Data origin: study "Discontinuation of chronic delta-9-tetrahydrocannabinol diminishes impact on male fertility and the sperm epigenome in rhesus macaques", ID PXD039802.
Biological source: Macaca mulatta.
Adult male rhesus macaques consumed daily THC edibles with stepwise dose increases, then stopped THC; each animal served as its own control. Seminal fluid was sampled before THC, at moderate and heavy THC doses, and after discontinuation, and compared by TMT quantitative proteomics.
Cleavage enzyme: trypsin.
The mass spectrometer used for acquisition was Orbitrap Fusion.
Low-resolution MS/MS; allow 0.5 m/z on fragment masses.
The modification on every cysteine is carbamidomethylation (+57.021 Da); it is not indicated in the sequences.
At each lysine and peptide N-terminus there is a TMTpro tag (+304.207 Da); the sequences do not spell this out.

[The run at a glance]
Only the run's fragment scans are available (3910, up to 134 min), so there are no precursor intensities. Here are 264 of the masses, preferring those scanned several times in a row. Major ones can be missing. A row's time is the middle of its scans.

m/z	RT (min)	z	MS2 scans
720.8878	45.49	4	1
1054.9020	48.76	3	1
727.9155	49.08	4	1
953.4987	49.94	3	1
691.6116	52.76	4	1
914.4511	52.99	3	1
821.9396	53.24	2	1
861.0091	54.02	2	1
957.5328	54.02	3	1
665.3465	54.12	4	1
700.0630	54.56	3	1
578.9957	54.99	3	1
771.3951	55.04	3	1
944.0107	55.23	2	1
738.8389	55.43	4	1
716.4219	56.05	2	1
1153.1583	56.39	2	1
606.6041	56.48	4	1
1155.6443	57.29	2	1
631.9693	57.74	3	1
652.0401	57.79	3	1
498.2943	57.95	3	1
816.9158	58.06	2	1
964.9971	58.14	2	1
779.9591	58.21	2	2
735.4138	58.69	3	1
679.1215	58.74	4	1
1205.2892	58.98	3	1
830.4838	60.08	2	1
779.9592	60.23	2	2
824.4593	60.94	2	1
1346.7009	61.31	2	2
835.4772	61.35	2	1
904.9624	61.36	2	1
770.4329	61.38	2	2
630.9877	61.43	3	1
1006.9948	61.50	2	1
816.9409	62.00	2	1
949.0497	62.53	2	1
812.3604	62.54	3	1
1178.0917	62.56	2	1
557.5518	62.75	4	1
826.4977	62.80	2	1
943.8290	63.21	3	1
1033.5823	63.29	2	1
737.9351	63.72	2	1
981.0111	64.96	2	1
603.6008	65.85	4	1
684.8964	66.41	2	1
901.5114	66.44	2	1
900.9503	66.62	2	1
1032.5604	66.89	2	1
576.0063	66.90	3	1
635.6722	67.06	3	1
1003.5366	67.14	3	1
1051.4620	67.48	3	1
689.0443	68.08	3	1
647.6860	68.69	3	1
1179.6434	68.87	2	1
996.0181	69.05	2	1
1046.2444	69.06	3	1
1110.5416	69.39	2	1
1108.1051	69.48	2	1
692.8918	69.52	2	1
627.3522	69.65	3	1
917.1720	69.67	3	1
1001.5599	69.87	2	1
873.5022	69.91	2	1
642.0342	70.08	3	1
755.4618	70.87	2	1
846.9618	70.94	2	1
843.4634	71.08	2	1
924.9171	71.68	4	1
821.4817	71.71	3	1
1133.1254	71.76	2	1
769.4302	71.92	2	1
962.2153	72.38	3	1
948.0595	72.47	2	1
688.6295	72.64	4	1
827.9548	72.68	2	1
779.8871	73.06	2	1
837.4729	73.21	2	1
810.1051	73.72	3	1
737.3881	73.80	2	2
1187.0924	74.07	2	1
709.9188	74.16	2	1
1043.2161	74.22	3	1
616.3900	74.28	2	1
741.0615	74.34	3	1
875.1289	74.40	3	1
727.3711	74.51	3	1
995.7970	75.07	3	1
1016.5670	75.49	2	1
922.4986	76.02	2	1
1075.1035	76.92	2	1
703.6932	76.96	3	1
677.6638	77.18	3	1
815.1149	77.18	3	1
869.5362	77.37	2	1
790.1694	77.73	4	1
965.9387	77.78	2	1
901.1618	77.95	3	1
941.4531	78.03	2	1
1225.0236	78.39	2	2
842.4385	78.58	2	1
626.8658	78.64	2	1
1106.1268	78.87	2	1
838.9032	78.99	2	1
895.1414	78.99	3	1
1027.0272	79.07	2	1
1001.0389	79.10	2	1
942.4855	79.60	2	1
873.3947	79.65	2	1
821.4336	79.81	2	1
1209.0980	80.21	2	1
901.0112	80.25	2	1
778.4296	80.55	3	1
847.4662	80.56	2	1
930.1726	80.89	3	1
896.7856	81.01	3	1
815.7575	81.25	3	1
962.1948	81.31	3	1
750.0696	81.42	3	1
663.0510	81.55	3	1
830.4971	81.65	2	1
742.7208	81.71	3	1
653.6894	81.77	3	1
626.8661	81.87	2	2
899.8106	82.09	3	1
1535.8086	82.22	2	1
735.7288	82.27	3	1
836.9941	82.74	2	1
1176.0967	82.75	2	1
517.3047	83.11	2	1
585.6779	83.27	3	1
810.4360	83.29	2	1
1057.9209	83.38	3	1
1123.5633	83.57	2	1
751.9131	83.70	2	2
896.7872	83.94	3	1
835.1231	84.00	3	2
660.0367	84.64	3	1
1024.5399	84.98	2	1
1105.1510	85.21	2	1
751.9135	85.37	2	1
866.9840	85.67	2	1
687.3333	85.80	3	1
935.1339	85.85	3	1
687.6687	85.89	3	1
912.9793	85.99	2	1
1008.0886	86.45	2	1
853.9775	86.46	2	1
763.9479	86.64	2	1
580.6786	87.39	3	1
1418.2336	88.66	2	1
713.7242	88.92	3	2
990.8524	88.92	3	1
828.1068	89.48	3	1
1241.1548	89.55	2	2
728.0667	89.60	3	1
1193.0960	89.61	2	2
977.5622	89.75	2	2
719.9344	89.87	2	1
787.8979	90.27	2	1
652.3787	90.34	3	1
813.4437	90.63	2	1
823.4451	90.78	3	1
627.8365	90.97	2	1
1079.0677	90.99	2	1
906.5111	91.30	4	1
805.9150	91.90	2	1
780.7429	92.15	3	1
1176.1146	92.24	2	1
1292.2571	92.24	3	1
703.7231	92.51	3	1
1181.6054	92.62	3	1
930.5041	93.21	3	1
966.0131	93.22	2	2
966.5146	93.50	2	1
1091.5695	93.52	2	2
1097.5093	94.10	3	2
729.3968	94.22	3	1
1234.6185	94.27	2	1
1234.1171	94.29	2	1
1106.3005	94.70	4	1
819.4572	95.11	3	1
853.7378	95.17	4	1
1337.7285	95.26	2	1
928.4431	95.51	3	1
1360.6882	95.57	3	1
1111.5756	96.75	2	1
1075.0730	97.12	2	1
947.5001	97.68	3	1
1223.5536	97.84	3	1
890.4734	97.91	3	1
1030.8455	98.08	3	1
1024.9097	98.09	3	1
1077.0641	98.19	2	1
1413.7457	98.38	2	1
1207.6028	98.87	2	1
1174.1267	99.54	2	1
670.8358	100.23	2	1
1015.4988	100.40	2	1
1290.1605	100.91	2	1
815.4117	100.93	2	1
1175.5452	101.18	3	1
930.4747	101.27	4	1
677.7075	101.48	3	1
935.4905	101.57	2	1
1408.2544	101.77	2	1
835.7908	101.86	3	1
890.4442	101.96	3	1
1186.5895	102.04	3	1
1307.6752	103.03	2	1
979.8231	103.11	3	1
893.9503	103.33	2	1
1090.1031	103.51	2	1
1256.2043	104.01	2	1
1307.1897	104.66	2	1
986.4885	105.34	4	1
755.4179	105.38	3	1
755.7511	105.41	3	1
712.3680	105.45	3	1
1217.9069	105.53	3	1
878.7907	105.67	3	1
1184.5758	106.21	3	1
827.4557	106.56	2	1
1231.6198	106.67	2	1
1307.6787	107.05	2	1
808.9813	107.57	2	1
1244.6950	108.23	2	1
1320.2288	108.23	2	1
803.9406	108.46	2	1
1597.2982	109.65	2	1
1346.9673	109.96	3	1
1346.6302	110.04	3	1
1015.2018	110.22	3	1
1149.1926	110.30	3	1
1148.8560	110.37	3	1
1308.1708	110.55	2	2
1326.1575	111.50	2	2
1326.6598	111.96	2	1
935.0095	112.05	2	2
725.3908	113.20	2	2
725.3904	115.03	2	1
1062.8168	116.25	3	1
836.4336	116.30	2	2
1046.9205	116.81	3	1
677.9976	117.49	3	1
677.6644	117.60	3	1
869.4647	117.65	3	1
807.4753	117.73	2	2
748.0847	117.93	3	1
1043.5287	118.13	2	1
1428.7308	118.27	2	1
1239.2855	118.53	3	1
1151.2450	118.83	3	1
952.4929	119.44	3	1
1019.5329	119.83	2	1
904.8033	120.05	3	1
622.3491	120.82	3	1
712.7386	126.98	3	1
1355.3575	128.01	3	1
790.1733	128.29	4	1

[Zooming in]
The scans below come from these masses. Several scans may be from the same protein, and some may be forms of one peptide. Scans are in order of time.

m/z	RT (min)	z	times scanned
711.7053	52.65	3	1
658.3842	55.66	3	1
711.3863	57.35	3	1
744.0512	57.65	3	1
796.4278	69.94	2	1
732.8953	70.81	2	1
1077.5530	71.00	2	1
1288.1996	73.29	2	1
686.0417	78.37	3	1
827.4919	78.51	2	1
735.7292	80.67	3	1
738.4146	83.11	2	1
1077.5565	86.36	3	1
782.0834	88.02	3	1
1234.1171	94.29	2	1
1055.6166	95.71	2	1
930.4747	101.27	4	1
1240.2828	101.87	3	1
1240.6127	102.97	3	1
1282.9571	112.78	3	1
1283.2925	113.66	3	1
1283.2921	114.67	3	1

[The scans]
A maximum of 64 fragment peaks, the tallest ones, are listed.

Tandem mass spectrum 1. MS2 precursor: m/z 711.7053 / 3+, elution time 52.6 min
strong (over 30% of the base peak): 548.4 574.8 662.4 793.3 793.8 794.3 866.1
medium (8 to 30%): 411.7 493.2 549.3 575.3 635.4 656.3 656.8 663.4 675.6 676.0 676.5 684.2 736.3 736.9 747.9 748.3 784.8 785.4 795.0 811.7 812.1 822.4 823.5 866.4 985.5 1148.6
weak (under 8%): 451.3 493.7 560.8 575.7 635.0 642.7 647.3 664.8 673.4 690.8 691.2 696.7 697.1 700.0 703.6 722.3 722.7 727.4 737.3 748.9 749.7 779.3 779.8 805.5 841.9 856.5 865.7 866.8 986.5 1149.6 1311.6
Call: HSEVVEYYCNPK
Certainty: 99%
Protein: Complement factor H (CFH, H9H3P6)
Assigned peaks:
548.4,y2
793.3,b10²⁺
574.8,y6²⁺ or b7²⁺
662.4,y3
549.3,y2 isotope
736.3,b9²⁺
822.4,y4
656.3,b8²⁺
493.2,b6²⁺ or y5²⁺
985.5,y5 or b6
784.8,b10-NH3²⁺ or b10-H2O²⁺
1148.6,y6 or b7
823.5,y4 isotope
663.4,y3 isotope
411.7,y4²⁺
856.5,b5
451.3,y1
841.9,b11²⁺
647.3,b8-H2O²⁺
1311.6,b8
727.4,b9-H2O²⁺
805.5,y4-NH3

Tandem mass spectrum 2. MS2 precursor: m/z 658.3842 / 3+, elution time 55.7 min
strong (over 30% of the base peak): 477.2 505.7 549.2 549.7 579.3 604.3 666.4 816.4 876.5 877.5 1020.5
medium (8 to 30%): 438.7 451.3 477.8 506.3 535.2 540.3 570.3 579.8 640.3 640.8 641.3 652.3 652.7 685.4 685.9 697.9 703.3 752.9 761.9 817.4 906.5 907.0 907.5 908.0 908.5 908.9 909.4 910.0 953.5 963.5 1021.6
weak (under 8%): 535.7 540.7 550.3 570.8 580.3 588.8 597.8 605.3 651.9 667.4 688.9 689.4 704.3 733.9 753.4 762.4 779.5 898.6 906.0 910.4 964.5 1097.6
Call: SPDVIHGSPISQK
Certainty: 99%
Protein: Complement factor H (CFH, H9H3P6)
Assigned peaks:
549.2,b8²⁺
876.5,y5
816.4,b5
505.7,b7²⁺
579.3,y2
666.4,y3
477.2,b6²⁺
877.5,y5 isotope
1020.5,y7
604.3,b3
652.3,prec-H2O³⁺
817.4,b5 isotope
540.3,b8-H2O²⁺
703.3,b4
963.5,y6
451.3,y1
685.9,y10²⁺
953.5,b6
1021.6,y7 isotope
579.8,y8²⁺
752.9,b12-H2O²⁺
697.9,b11²⁺
438.7,y5²⁺
761.9,b12²⁺
570.3,y8-H2O²⁺
667.4,y3 isotope
688.9,b11-H2O²⁺
704.3,b4 isotope
1097.6,b8
597.8,b9²⁺
605.3,b3 isotope
733.9,y11-H2O²⁺
964.5,y6 isotope
779.5,y4
588.8,b9-H2O²⁺

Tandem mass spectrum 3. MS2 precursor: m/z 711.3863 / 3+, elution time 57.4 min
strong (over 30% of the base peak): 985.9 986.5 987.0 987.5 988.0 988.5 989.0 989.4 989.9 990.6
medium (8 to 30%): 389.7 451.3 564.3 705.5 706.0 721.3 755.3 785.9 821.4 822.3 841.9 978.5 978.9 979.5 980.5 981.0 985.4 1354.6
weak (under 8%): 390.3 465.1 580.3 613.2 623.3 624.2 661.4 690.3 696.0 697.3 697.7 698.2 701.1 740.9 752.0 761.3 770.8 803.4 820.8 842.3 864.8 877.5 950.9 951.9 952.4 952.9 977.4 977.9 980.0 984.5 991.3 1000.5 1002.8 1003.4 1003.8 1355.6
Call: CQDLYQLEGNKR
Certainty: 90%
Protein: Complement factor H (CFH, H9H3P6)
Assigned peaks:
721.3,y3
979.5,b11²⁺
821.4,b4
705.5,prec-H2O³⁺
1354.6,b8
389.7,y4²⁺
984.5,b5
465.1,b1
690.3,b3-H2O
613.2,b7²⁺
1355.6,b8 isotope
803.4,b4-H2O

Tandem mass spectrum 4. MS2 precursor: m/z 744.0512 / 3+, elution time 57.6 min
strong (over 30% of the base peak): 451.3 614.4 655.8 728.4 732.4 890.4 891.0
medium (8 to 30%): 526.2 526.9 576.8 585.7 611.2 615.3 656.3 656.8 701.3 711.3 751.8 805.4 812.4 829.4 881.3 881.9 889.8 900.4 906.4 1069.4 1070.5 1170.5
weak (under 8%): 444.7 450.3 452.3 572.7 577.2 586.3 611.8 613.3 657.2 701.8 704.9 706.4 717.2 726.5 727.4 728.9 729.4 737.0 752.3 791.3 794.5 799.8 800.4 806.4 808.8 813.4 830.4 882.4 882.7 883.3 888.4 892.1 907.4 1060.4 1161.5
Call: SGEQVTYTCATNYK
Certainty: 99%
Protein: Complement factor H (CFH, H9H3P6)
Assigned peaks:
890.4,b13²⁺
451.3,y1
614.4,y2
728.4,y3
585.7,b8²⁺
526.2,b7-H2O²⁺
805.4,b5
1069.4,b7
829.4,y4
615.3,y2 isotope
1170.5,b8
812.4,y4-NH3
711.3,y3-NH3
906.4,b6
576.8,b8-H2O²⁺
751.8,b11²⁺
701.3,b10²⁺
1070.5,b7 isotope
881.3,b13-H2O²⁺
900.4,y5
452.3,y1 isotope
907.4,b6 isotope
830.4,y4 isotope
799.8,b12-H2O²⁺
813.4,y4-NH3 isotope
1060.4,y6
808.8,b12²⁺
806.4,b5 isotope
888.4,b6-H2O
706.4,b4
1161.5,y7

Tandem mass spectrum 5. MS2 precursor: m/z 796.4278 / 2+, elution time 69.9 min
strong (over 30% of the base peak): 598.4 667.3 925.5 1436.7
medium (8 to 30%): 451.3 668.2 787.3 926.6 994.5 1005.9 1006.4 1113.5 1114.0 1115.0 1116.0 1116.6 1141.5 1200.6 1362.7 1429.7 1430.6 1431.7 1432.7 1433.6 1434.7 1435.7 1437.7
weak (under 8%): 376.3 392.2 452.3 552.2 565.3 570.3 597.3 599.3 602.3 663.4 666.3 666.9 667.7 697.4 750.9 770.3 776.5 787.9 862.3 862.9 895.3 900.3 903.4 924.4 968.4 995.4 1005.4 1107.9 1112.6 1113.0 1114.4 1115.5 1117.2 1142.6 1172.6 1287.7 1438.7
Call: SCDMPVFK
Certainty: 99%
Protein: Complement factor H (CFH, H9H3P6)
Assigned peaks:
667.3,b3
925.5,y5
598.4,y2
451.3,y1
994.5,b6
1113.5,a7
926.6,y5 isotope
1141.5,b7
787.3,prec-H2O²⁺
1200.6,y7
995.4,b6 isotope
392.2,b1
452.3,y1 isotope
1142.6,b7 isotope
697.4,y3
599.3,y2 isotope
895.3,b5
776.5,y4-H2O
552.2,b2

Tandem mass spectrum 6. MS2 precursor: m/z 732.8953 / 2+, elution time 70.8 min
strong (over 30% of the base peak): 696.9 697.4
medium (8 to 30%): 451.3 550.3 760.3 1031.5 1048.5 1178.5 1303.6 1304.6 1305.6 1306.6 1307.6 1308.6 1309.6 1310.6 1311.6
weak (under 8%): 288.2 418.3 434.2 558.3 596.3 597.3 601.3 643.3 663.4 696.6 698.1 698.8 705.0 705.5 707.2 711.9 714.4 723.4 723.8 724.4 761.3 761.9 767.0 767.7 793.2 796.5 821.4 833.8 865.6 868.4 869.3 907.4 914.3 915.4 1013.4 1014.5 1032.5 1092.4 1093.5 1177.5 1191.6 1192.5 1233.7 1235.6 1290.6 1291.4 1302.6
Call: EYYFGQVVR
Certainty: 90%
Protein: Complement factor H (CFH, H9H3P6)
Assigned peaks:
1031.5,y8
760.3,b3
1290.6,b8
434.2,b1
907.4,b4
1032.5,y8 isotope
868.4,y7
1092.4,b6
1191.6,b7
761.3,b3 isotope
597.3,b2
723.8,prec-H2O²⁺
558.3,y5
705.5,y6
1093.5,b6 isotope
1192.5,b7 isotope
869.3,y7 isotope

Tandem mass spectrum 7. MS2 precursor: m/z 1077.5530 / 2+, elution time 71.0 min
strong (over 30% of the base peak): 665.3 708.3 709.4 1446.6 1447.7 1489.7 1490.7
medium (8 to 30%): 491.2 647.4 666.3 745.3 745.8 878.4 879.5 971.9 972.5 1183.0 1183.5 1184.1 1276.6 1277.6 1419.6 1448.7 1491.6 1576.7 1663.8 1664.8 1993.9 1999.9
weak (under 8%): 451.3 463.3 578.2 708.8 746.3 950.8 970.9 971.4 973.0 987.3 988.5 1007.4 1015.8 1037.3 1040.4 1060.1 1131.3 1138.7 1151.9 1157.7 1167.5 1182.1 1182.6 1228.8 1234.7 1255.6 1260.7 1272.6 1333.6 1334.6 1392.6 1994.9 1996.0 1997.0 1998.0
Call: WSSPPQCEGLPCK
Certainty: 99%
Protein: Complement factor H (CFH, H9H3P6)
Assigned peaks:
708.3,y3
1446.6,b10
1447.7,b10 isotope
1489.7,y10
1490.7,y10 isotope
665.3,b3
1663.8,y12
1276.6,b8
745.8,y10²⁺
878.4,y5
491.2,b1
647.4,b3-H2O
1664.8,y12 isotope
1576.7,y11
666.3,b3 isotope
879.5,y5 isotope
451.3,y1
1167.5,y7
578.2,b2
1333.6,b9
987.3,b6
1392.6,y9
463.3,a1
1334.6,b9 isotope
988.5,b6 isotope
1007.4,y6

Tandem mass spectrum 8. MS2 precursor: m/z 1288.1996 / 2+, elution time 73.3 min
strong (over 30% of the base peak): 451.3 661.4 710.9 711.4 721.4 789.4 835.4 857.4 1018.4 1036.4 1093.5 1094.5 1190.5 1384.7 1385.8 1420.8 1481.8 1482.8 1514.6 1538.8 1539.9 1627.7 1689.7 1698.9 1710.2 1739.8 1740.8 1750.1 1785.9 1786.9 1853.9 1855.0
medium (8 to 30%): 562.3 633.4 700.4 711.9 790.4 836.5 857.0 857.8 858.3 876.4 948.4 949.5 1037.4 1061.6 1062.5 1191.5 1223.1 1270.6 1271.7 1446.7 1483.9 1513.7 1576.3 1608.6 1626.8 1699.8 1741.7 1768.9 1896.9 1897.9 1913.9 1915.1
Call: EQVQSCGPPPELLNGNVK isolated at M+1
Certainty: 65%
Runners-up: EQVQSCGPPPELLN(+0.98)GNVK (prob. 35%)
Protein: Complement factor H (CFH, H9H3P6)
Assigned peaks (best match):
1093.5,b7
1481.8,y11
1538.8,y12
1482.8,y11 isotope
789.4,b4
1740.8,b13 isotope
1036.4,b6
1739.8,b13
1094.5,b7 isotope
835.4,y5
1785.9,y14
1384.7,y10 or b10
1786.9,y14 isotope
1855.0,b14 isotope
721.4,y4
451.3,y1
1539.9,y12 isotope
661.4,b3
1698.9,y13
1853.9,b14
1190.5,b8
1018.4,b6-H2O
948.4,y6 or y15-H2O²⁺
1626.8,b12
1513.7,b11
836.5,y5 isotope
1699.8,y13 isotope
1270.6,y9-NH3 or b9-NH3
1915.1,y15 isotope
876.4,b5
562.3,b2
1061.6,y7
1037.4,b6 isotope
1896.9,y15-NH3
1913.9,y15
1191.5,b8 isotope
633.4,a3
1768.9,y14-NH3
790.4,b4 isotope
1897.9,y15-NH3 isotope

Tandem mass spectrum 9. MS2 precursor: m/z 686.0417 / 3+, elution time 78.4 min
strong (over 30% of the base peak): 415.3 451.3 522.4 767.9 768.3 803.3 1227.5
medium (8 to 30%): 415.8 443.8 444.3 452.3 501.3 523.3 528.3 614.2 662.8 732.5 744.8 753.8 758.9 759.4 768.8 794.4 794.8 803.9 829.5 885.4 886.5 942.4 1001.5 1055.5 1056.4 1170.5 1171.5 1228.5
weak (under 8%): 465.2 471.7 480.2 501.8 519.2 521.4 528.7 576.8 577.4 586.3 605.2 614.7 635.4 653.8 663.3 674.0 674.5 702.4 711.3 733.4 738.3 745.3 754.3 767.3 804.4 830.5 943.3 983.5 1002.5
Call: CSEGFGIDGPPIAK
Certainty: 99%
Protein: Complement factor H (CFH, H9H3P6)
Assigned peaks:
522.4,y2
767.9,b12²⁺
415.3,y5²⁺
451.3,y1
1227.5,b9
803.3,b13²⁺
758.9,b12-H2O²⁺
732.5,y4
1170.5,b8
1055.5,b7
1228.5,b9 isotope
523.3,y2 isotope
443.8,y6²⁺
885.4,b5
528.3,b7²⁺
829.5,y5
1001.5,y7
794.4,b13-H2O²⁺
886.5,y6
501.3,y7²⁺
614.2,b9²⁺
942.4,b6
452.3,y1 isotope
662.8,b10²⁺
1171.5,b8 isotope
1056.4,b7 isotope
733.4,y4 isotope
653.8,b10-H2O²⁺
635.4,y3
830.5,y5 isotope
702.4,b11-H2O²⁺
943.3,b6 isotope
519.2,b7-H2O²⁺
711.3,b11²⁺
1002.5,y7 isotope
738.3,b4
465.2,b1
605.2,b9-H2O²⁺
983.5,y7-H2O

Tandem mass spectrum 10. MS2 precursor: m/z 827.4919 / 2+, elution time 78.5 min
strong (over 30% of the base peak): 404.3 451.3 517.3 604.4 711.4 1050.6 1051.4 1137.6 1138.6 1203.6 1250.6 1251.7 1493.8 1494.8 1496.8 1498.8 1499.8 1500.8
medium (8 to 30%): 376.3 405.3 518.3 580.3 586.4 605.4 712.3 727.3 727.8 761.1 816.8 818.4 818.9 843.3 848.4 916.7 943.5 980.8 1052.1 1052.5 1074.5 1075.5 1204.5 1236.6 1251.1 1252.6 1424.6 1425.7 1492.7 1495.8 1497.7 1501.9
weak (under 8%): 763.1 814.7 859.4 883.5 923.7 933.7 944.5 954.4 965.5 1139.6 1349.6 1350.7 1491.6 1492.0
Call: VISPEIMEK
Certainty: 99%
Protein: Complement factor H (CFH, H9H3P6)
Assigned peaks:
1050.6,y6
1137.6,y7
1250.6,y8
404.3,b1
604.4,b3
517.3,b2
1138.6,y7 isotope
1051.4,y6 isotope
451.3,y1
711.4,y3
1203.6,b8
943.5,b6
580.3,y2
605.4,b3 isotope
1204.5,b8 isotope
376.3,a1
1074.5,b7
712.3,y3 isotope
518.3,b2 isotope
405.3,b1 isotope
586.4,b3-H2O
1075.5,b7 isotope
818.4,prec-H2O²⁺
944.5,b6 isotope

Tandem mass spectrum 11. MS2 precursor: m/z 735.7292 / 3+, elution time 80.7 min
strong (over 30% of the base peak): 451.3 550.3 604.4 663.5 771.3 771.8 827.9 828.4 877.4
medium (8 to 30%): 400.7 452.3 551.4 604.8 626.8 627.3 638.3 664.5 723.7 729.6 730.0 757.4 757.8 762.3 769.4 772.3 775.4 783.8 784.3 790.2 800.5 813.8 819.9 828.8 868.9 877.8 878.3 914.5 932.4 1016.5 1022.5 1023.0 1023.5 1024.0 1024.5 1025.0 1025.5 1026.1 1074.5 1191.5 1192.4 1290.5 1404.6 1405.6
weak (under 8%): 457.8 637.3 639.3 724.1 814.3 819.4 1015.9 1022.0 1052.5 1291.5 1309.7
Call: none found

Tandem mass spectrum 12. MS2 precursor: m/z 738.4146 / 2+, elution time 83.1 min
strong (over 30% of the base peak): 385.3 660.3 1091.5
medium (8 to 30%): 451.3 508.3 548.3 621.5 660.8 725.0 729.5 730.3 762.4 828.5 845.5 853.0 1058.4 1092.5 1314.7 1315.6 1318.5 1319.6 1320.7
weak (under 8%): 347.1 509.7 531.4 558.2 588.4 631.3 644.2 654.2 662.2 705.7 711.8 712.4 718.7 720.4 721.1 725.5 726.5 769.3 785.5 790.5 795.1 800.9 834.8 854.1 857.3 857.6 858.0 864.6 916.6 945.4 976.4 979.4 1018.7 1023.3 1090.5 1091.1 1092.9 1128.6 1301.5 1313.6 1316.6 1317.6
Call: LLGQEMDPLR
Certainty: 99%
Protein: Kynurenine--oxoglutarate transaminase 1 (KYAT1, A0A5F7ZAX6)
Assigned peaks:
1091.5,b7
385.3,y3
1092.5,b7 isotope
729.5,prec-H2O²⁺
845.5,b5
1058.4,y9
828.5,b5-NH3
631.3,y5
531.4,b2
945.4,y8
588.4,b3
976.4,b6
1301.5,b9

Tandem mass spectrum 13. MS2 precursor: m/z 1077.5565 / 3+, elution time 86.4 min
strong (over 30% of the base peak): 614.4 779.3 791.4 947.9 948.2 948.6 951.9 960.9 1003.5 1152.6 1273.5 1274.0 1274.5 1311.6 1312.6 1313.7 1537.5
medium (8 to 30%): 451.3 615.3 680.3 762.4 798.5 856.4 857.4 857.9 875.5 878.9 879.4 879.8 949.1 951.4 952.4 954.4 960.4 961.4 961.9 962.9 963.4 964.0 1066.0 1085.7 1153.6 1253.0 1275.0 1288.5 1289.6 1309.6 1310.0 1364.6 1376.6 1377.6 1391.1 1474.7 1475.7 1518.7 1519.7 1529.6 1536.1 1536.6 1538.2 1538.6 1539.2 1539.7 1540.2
Call: NTEILTGSWPDHTYPEGTEAIYK
Certainty: 99%
Protein: Complement factor H (CFH, H9H3P6)
Assigned peaks:
1311.6,y9
1312.6,y9 isotope
960.9,b14²⁺
614.4,y2
1152.6,b18²⁺
798.5,y4
879.4,b13²⁺
1475.7,y10 isotope
1253.0,b20²⁺
1474.7,y10
1391.1,b22²⁺
1289.6,b9-NH3
962.9,y14²⁺
1518.7,b11
451.3,y1
1085.7,y7
1519.7,b11 isotope
762.4,b4
1309.6,b21²⁺
857.4,b5-H2O or y12²⁺
951.4,b14-H2O²⁺
615.3,y2 isotope
875.5,b5

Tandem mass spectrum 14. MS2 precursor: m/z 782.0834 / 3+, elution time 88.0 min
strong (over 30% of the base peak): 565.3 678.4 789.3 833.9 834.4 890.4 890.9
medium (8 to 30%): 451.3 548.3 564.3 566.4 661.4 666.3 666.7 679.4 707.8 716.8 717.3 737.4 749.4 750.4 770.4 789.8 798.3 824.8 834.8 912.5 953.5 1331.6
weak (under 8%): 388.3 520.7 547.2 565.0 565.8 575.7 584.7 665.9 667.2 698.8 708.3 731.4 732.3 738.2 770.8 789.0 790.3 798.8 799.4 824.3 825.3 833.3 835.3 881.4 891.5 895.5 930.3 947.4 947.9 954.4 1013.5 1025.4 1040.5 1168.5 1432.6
Call: N(+0.98)GFISESQYTYALNK
Certainty: 90%
Protein: Complement factor H (CFH, H9H3P6)
Assigned peaks:
833.9,b12²⁺
565.3,y2
890.4,b13²⁺
678.4,y3
789.3,b11-H2O²⁺
749.4,y4
451.3,y1
716.8,b10²⁺
737.4,b4
666.3,b9²⁺
707.8,b10-H2O²⁺
548.3,y2-NH3
953.5,b6
798.3,b11²⁺
912.5,y5
824.8,b12-H2O²⁺
661.4,y3-NH3
750.4,y4 isotope
679.4,y3 isotope
1331.6,b9
1168.5,b8
1013.5,y6
1432.6,b10
824.3,b5
584.7,b8²⁺
954.4,b6 isotope
947.4,b14²⁺
520.7,b7²⁺
1040.5,b7
738.2,b4 isotope
881.4,b13-H2O²⁺
731.4,y4-H2O
895.5,y5-NH3

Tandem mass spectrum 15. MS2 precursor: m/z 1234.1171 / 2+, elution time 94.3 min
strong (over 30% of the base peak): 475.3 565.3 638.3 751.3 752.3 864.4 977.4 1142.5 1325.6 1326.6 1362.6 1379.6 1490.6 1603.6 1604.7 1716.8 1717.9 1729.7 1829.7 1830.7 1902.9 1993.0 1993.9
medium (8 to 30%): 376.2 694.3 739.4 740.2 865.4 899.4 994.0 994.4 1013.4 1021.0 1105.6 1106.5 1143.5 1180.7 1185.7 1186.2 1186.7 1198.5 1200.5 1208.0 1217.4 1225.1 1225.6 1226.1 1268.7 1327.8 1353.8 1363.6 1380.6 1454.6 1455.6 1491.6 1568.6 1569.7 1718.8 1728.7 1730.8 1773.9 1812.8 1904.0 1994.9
Call: AVYTCNEGYQLLGEINYR
Certainty: 99%
Protein: Complement factor H (CFH, H9H3P6)
Assigned peaks:
1993.9,y16 isotope
751.3,y6
1993.0,y16
1830.7,y15 isotope
1325.6,y11
1716.8,b12
1326.6,y11 isotope
1829.7,y15
1142.5,b7
1717.9,b12 isotope
475.3,b2
864.4,y7
1603.6,b11
977.4,y8
1604.7,b11 isotope
565.3,y4
638.3,b3
1362.6,b9
1490.6,b10
1902.9,b14
752.3,y6 isotope
376.2,b1
1143.5,b7 isotope
1491.6,b10 isotope
1105.6,y9
1728.7,y14
739.4,b4
1904.0,b14 isotope
1268.7,y10
1106.5,y9 isotope
1013.4,b6
1363.6,b9 isotope
865.4,y7 isotope
1568.6,y13
740.2,b4 isotope
1454.6,y12
1225.1,prec-H2O²⁺
1812.8,y15-NH3
1773.9,b13
899.4,b5
694.3,y5

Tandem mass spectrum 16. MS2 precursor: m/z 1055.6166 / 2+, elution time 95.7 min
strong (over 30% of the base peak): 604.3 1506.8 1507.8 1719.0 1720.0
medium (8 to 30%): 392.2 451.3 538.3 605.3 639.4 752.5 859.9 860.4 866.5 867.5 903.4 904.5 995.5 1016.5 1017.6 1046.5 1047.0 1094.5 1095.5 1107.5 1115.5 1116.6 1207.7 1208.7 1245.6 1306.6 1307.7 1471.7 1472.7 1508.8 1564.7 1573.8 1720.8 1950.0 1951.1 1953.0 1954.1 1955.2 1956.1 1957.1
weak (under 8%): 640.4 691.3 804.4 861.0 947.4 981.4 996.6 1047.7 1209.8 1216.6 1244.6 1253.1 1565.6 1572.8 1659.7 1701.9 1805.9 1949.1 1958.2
Call: SPN(+0.98)SIVIVENLTSK
Certainty: 98%
Protein: Complement factor H (CFH, H9H3P6)
Assigned peaks:
1506.8,y11
1507.8,y11 isotope
604.3,b3 or y8²⁺
1720.0,y13 isotope
1719.0,y13
1016.5,b7
392.2,b1
903.4,b6
1094.5,y7
860.4,y13²⁺
1115.5,b8
639.4,y3
995.5,y6
1017.6,b7 isotope
1471.7,b11
1207.7,y8
538.3,y2
866.5,y5
1208.7,y8 isotope
904.5,b6 isotope
1095.5,y7 isotope
1306.6,y9
451.3,y1
1116.6,b8 isotope
1472.7,b11 isotope
752.5,y4
1046.5,prec-H2O²⁺
804.4,b5
1244.6,b9
996.6,y6 isotope
640.4,y3 isotope
1572.8,b12
1659.7,b13
1216.6,a9
1701.9,y13-NH3
691.3,b4

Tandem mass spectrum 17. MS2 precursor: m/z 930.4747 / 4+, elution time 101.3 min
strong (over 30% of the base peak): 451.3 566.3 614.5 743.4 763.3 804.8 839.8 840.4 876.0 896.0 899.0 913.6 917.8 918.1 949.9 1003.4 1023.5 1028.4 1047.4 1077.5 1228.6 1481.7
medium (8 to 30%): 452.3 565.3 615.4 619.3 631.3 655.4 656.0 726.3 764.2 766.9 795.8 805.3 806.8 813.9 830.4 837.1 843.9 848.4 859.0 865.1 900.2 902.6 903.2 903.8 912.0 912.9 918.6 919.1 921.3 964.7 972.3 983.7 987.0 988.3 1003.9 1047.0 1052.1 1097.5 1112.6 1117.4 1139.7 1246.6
Call: CGPPPPIDNGDTTSFPLSVYAPDSSVEYK
Certainty: 90%
Protein: Complement factor H (CFH, H9H3P6)
Assigned peaks:
743.4,y3
614.5,y2
451.3,y1
1228.6,y8
566.3,y7²⁺
1003.4,y15²⁺
1047.4,y16²⁺
1023.5,b7
1246.6,b21²⁺
615.4,y2 isotope
1097.5,y17²⁺
452.3,y1 isotope
619.3,b3
848.4,b14-H2O²⁺

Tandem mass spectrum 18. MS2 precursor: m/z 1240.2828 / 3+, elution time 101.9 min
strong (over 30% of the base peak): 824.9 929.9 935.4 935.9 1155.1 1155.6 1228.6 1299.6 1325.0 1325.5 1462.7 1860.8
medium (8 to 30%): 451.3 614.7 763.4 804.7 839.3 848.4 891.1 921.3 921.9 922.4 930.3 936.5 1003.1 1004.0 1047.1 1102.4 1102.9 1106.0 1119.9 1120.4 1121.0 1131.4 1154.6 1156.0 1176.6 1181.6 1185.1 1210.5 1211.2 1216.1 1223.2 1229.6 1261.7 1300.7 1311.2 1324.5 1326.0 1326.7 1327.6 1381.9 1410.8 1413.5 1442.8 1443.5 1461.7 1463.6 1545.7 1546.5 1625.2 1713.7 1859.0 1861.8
The same neutral mass as scan 17, at another charge. Shared peaks include that scan's y1, y8 and y16²⁺.
Call: CGPPPPIDNGDTTSFPLSVYAPDSSVEYK
Certainty: 90%
Protein: Complement factor H (CFH, H9H3P6)
Assigned peaks:
1860.8,b15
1299.6,y9
1462.7,y10
1228.6,y8
824.9,y12²⁺
929.9,y14²⁺
1861.8,b15 isotope
1859.0,y14
1300.7,y9 isotope
1463.6,y10 isotope
1229.6,y8 isotope
1047.1,y16²⁺
1210.5,b20²⁺ or y8-H2O
1713.7,b14
451.3,y1
1131.4,y7
848.4,b14-H2O²⁺

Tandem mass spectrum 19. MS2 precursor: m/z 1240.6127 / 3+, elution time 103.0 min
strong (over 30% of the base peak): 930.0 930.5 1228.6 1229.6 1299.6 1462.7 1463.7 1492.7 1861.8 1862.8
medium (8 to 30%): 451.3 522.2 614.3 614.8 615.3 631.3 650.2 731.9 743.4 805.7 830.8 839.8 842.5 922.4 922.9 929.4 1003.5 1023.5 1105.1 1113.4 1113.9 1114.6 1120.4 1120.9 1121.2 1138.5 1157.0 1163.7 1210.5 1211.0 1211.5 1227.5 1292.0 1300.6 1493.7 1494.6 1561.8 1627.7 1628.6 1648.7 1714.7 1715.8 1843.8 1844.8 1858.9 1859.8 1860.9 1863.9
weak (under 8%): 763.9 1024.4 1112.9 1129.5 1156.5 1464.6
Against scan 17, the neutral mass is about 0.95 Da heavier. The peaks in common include that scan's b7, y1, y2, y3, y8 and y15²⁺.
Call: CGPPPPIDN(+0.98)GDTTSFPLSVYAPDSSVEYK
Certainty: 90%
Protein: Complement factor H (CFH, H9H3P6)
Assigned peaks:
1861.8,b15
1228.6,y8
1462.7,y10
1299.6,y9
1862.8,b15 isotope
930.0,y14²⁺
1229.6,y8 isotope
1463.7,y10 isotope
1023.5,b7
1300.6,y9 isotope
1858.9,y14
614.8,y8²⁺
1120.4,b8-H2O or b19-H2O²⁺
1714.7,b14
1627.7,b13
922.4,b15-H2O²⁺
731.9,y10²⁺
1628.6,b13 isotope
1138.5,b8
743.4,y3
1859.8,y14 isotope
1114.6,y7-NH3
1648.7,y12
1561.8,y11
614.3,y2
1211.0,b20²⁺
1843.8,b15-H2O
929.4,y5
1003.5,y15²⁺
451.3,y1
650.2,y9²⁺
1210.5,y8-H2O
1715.8,b14 isotope
842.5,y4
1844.8,b15-H2O isotope
1292.0,y21²⁺
522.2,b2
1129.5,b19²⁺
1024.4,b7 isotope
763.9,b12²⁺

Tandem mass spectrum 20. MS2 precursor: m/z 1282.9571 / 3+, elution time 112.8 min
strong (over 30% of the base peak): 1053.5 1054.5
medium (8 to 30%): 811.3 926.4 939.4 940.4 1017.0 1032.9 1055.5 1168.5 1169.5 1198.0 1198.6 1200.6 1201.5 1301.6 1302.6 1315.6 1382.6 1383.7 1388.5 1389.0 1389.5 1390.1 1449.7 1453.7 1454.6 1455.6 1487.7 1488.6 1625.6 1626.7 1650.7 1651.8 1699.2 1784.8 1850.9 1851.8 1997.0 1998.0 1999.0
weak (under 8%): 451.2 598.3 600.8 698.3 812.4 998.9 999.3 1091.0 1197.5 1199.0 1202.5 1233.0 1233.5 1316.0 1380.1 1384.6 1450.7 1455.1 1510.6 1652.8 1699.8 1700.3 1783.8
Call: DFMIQGGDITAGDGTGGVSIYGETFPDENFK
Certainty: 99%
Protein: Peptidyl-prolyl cis-trans isomerase (PPIC, F7BC33)
Assigned peaks:
1053.5,y6 or b7
1200.6,y7
1453.7,b11
1382.6,b10
1169.5,y19²⁺
1650.7,y11
1487.7,y10
1998.0,b18 isotope
1651.8,y11 isotope
1168.5,b8
811.3,b4
1198.0,y20²⁺
1488.6,y10 isotope
1997.0,b18
1699.2,b30²⁺
1850.9,y13
1201.5,y7 isotope
1301.6,y8
1625.6,b13 or b29²⁺
1383.7,b10 isotope
939.4,b5
1851.8,y13 isotope
1315.6,b24-H2O²⁺ or b24-NH3²⁺
1388.5,b25-H2O²⁺ or y24-H2O²⁺
1032.9,y16²⁺
600.8,y7²⁺
998.9,b18²⁺
1783.8,b15
1233.0,y21²⁺
812.4,b4 isotope
698.3,b3
1510.6,b12
451.2,y1
598.3,y2
1455.1,y26²⁺

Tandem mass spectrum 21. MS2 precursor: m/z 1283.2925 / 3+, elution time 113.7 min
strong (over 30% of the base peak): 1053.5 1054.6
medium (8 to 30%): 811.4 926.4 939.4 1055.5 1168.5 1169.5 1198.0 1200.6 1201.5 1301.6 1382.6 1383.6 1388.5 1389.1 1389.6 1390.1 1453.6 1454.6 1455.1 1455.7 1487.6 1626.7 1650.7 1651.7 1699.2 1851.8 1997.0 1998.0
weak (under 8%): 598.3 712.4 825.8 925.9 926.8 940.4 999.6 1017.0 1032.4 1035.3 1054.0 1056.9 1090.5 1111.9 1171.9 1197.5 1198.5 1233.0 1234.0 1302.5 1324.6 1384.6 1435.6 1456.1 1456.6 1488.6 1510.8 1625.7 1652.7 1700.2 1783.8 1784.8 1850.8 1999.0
Relative to scan 20, this peptide measures about 1.01 Da heavier. Shared peaks include that scan's y7, y8, y10, y11, y13, y20²⁺, y21²⁺ and y26²⁺.
Call: DFMIQ(+0.98)GGDITAGDGTGGVSIYGETFPDENFK
Certainty: 55%
Runners-up: DFMIQGGDITAGDGTGGVSIYGETFPDENFK isolated at M+1 (prob. 25%)
Protein: Peptidyl-prolyl cis-trans isomerase (PPIC, F7BC33), if the peptide is right
Assigned peaks (best match):
1053.5,y6
1198.0,y20²⁺
939.4,y5-NH3
811.4,b4
1650.7,y11
1487.6,y10
1301.6,y8
1200.6,y7
1651.7,y11 isotope
1383.6,b10
1699.2,b30²⁺
1455.1,y26²⁺
1626.7,b13
926.4,y13²⁺
712.4,y3
1488.6,y10 isotope
1090.5,b20-H2O²⁺
999.6,b18²⁺
1625.7,b29²⁺
1324.6,b24²⁺
1302.5,y8 isotope
825.8,y11²⁺
1384.6,b10 isotope
1233.0,y21²⁺
1032.4,y16²⁺
1784.8,b15
1850.8,y13
598.3,y2

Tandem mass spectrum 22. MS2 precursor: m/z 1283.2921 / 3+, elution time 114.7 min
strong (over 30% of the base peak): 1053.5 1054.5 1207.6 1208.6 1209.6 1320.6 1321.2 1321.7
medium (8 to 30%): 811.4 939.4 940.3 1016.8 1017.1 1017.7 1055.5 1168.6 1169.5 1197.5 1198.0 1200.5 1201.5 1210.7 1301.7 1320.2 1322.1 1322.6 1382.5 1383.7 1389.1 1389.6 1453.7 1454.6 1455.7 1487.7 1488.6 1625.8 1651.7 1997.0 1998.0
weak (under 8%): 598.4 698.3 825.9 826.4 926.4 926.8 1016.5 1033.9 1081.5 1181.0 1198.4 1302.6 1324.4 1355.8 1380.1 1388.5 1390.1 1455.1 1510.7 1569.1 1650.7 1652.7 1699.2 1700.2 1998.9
Call: DFMIQGGDITAGDGTGGVSIYGETFPDEN(+0.98)FK
Certainty: 35%
Runners-up: DFMIQ(+0.98)GGDITAGDGTGGVSIYGETFPDENFK (prob. 25%); DFMIQGGDITAGDGTGGVSIYGETFPDENFK isolated at M+1 (prob. 5%)
Protein: Peptidyl-prolyl cis-trans isomerase (PPIC, F7BC33), if the peptide is right
Assigned peaks (best match):
1053.5,b7
1054.5,y6
1453.7,b11
1169.5,y19²⁺
939.4,b5
1200.5,b22-H2O²⁺ or b22-NH3²⁺
1198.0,y20²⁺
1997.0,b18
1651.7,y11
1168.6,b8
1055.5,y6 isotope
1382.5,b10
811.4,b4
1201.5,y7
940.3,b5 isotope
1998.0,b18 isotope
1488.6,y10
1625.8,b13 or b29²⁺
826.4,y11²⁺
1388.5,b25-H2O²⁺
1455.1,y26²⁺
1181.0,b21²⁺
698.3,b3
1652.7,y11 isotope
926.4,y13²⁺
1510.7,b12
598.4,y2
1699.2,b30²⁺

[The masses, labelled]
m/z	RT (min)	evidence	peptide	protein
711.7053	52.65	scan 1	HSEVVEYYCNPK	CFH
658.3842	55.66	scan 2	SPDVIHGSPISQK	CFH
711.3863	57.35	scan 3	CQDLYQLEGNKR	CFH
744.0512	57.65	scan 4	SGEQVTYTCATNYK	CFH
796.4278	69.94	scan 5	SCDMPVFK	CFH
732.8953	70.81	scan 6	EYYFGQVVR	CFH
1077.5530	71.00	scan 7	WSSPPQCEGLPCK	CFH
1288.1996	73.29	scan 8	EQVQSCGPPPELLNGNVK isolated at M+1 (uncertain)	CFH
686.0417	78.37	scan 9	CSEGFGIDGPPIAK	CFH
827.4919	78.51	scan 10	VISPEIMEK	CFH
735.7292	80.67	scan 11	unassigned	-
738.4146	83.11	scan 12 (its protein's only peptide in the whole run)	LLGQEMDPLR	KYAT1 (rests on one peptide)
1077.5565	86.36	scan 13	NTEILTGSWPDHTYPEGTEAIYK	CFH
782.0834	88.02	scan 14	N(+0.98)GFISESQYTYALNK	CFH
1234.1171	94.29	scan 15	AVYTCNEGYQLLGEINYR	CFH
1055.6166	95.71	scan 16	SPN(+0.98)SIVIVENLTSK	CFH
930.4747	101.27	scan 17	CGPPPPIDNGDTTSFPLSVYAPDSSVEYK	CFH
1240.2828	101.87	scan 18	CGPPPPIDNGDTTSFPLSVYAPDSSVEYK	CFH
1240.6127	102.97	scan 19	CGPPPPIDN(+0.98)GDTTSFPLSVYAPDSSVEYK	CFH
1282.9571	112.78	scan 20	DFMIQGGDITAGDGTGGVSIYGETFPDENFK	PPIC
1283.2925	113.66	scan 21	DFMIQ(+0.98)GGDITAGDGTGGVSIYGETFPDENFK (uncertain)	PPIC, if the peptide is right
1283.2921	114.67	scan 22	DFMIQGGDITAGDGTGGVSIYGETFPDEN(+0.98)FK (only a guess)	PPIC, if the peptide is right

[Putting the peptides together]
- Scans 1, 2, 3, 4, 5, 6, 7, 8, 9, 10, 13, 14, 15, 16, 17, 18 and 19: 15 peptides of Complement factor H (CFH, H9H3P6). These scans cover residues 29-51, 110-127, 167-175, 212-224, 457-471, 508-515, 625-642, 651-662, 755-768, 920-932, 959-972, 1010-1023, 1109-1149 and 1168-1176 of its 1235 residues.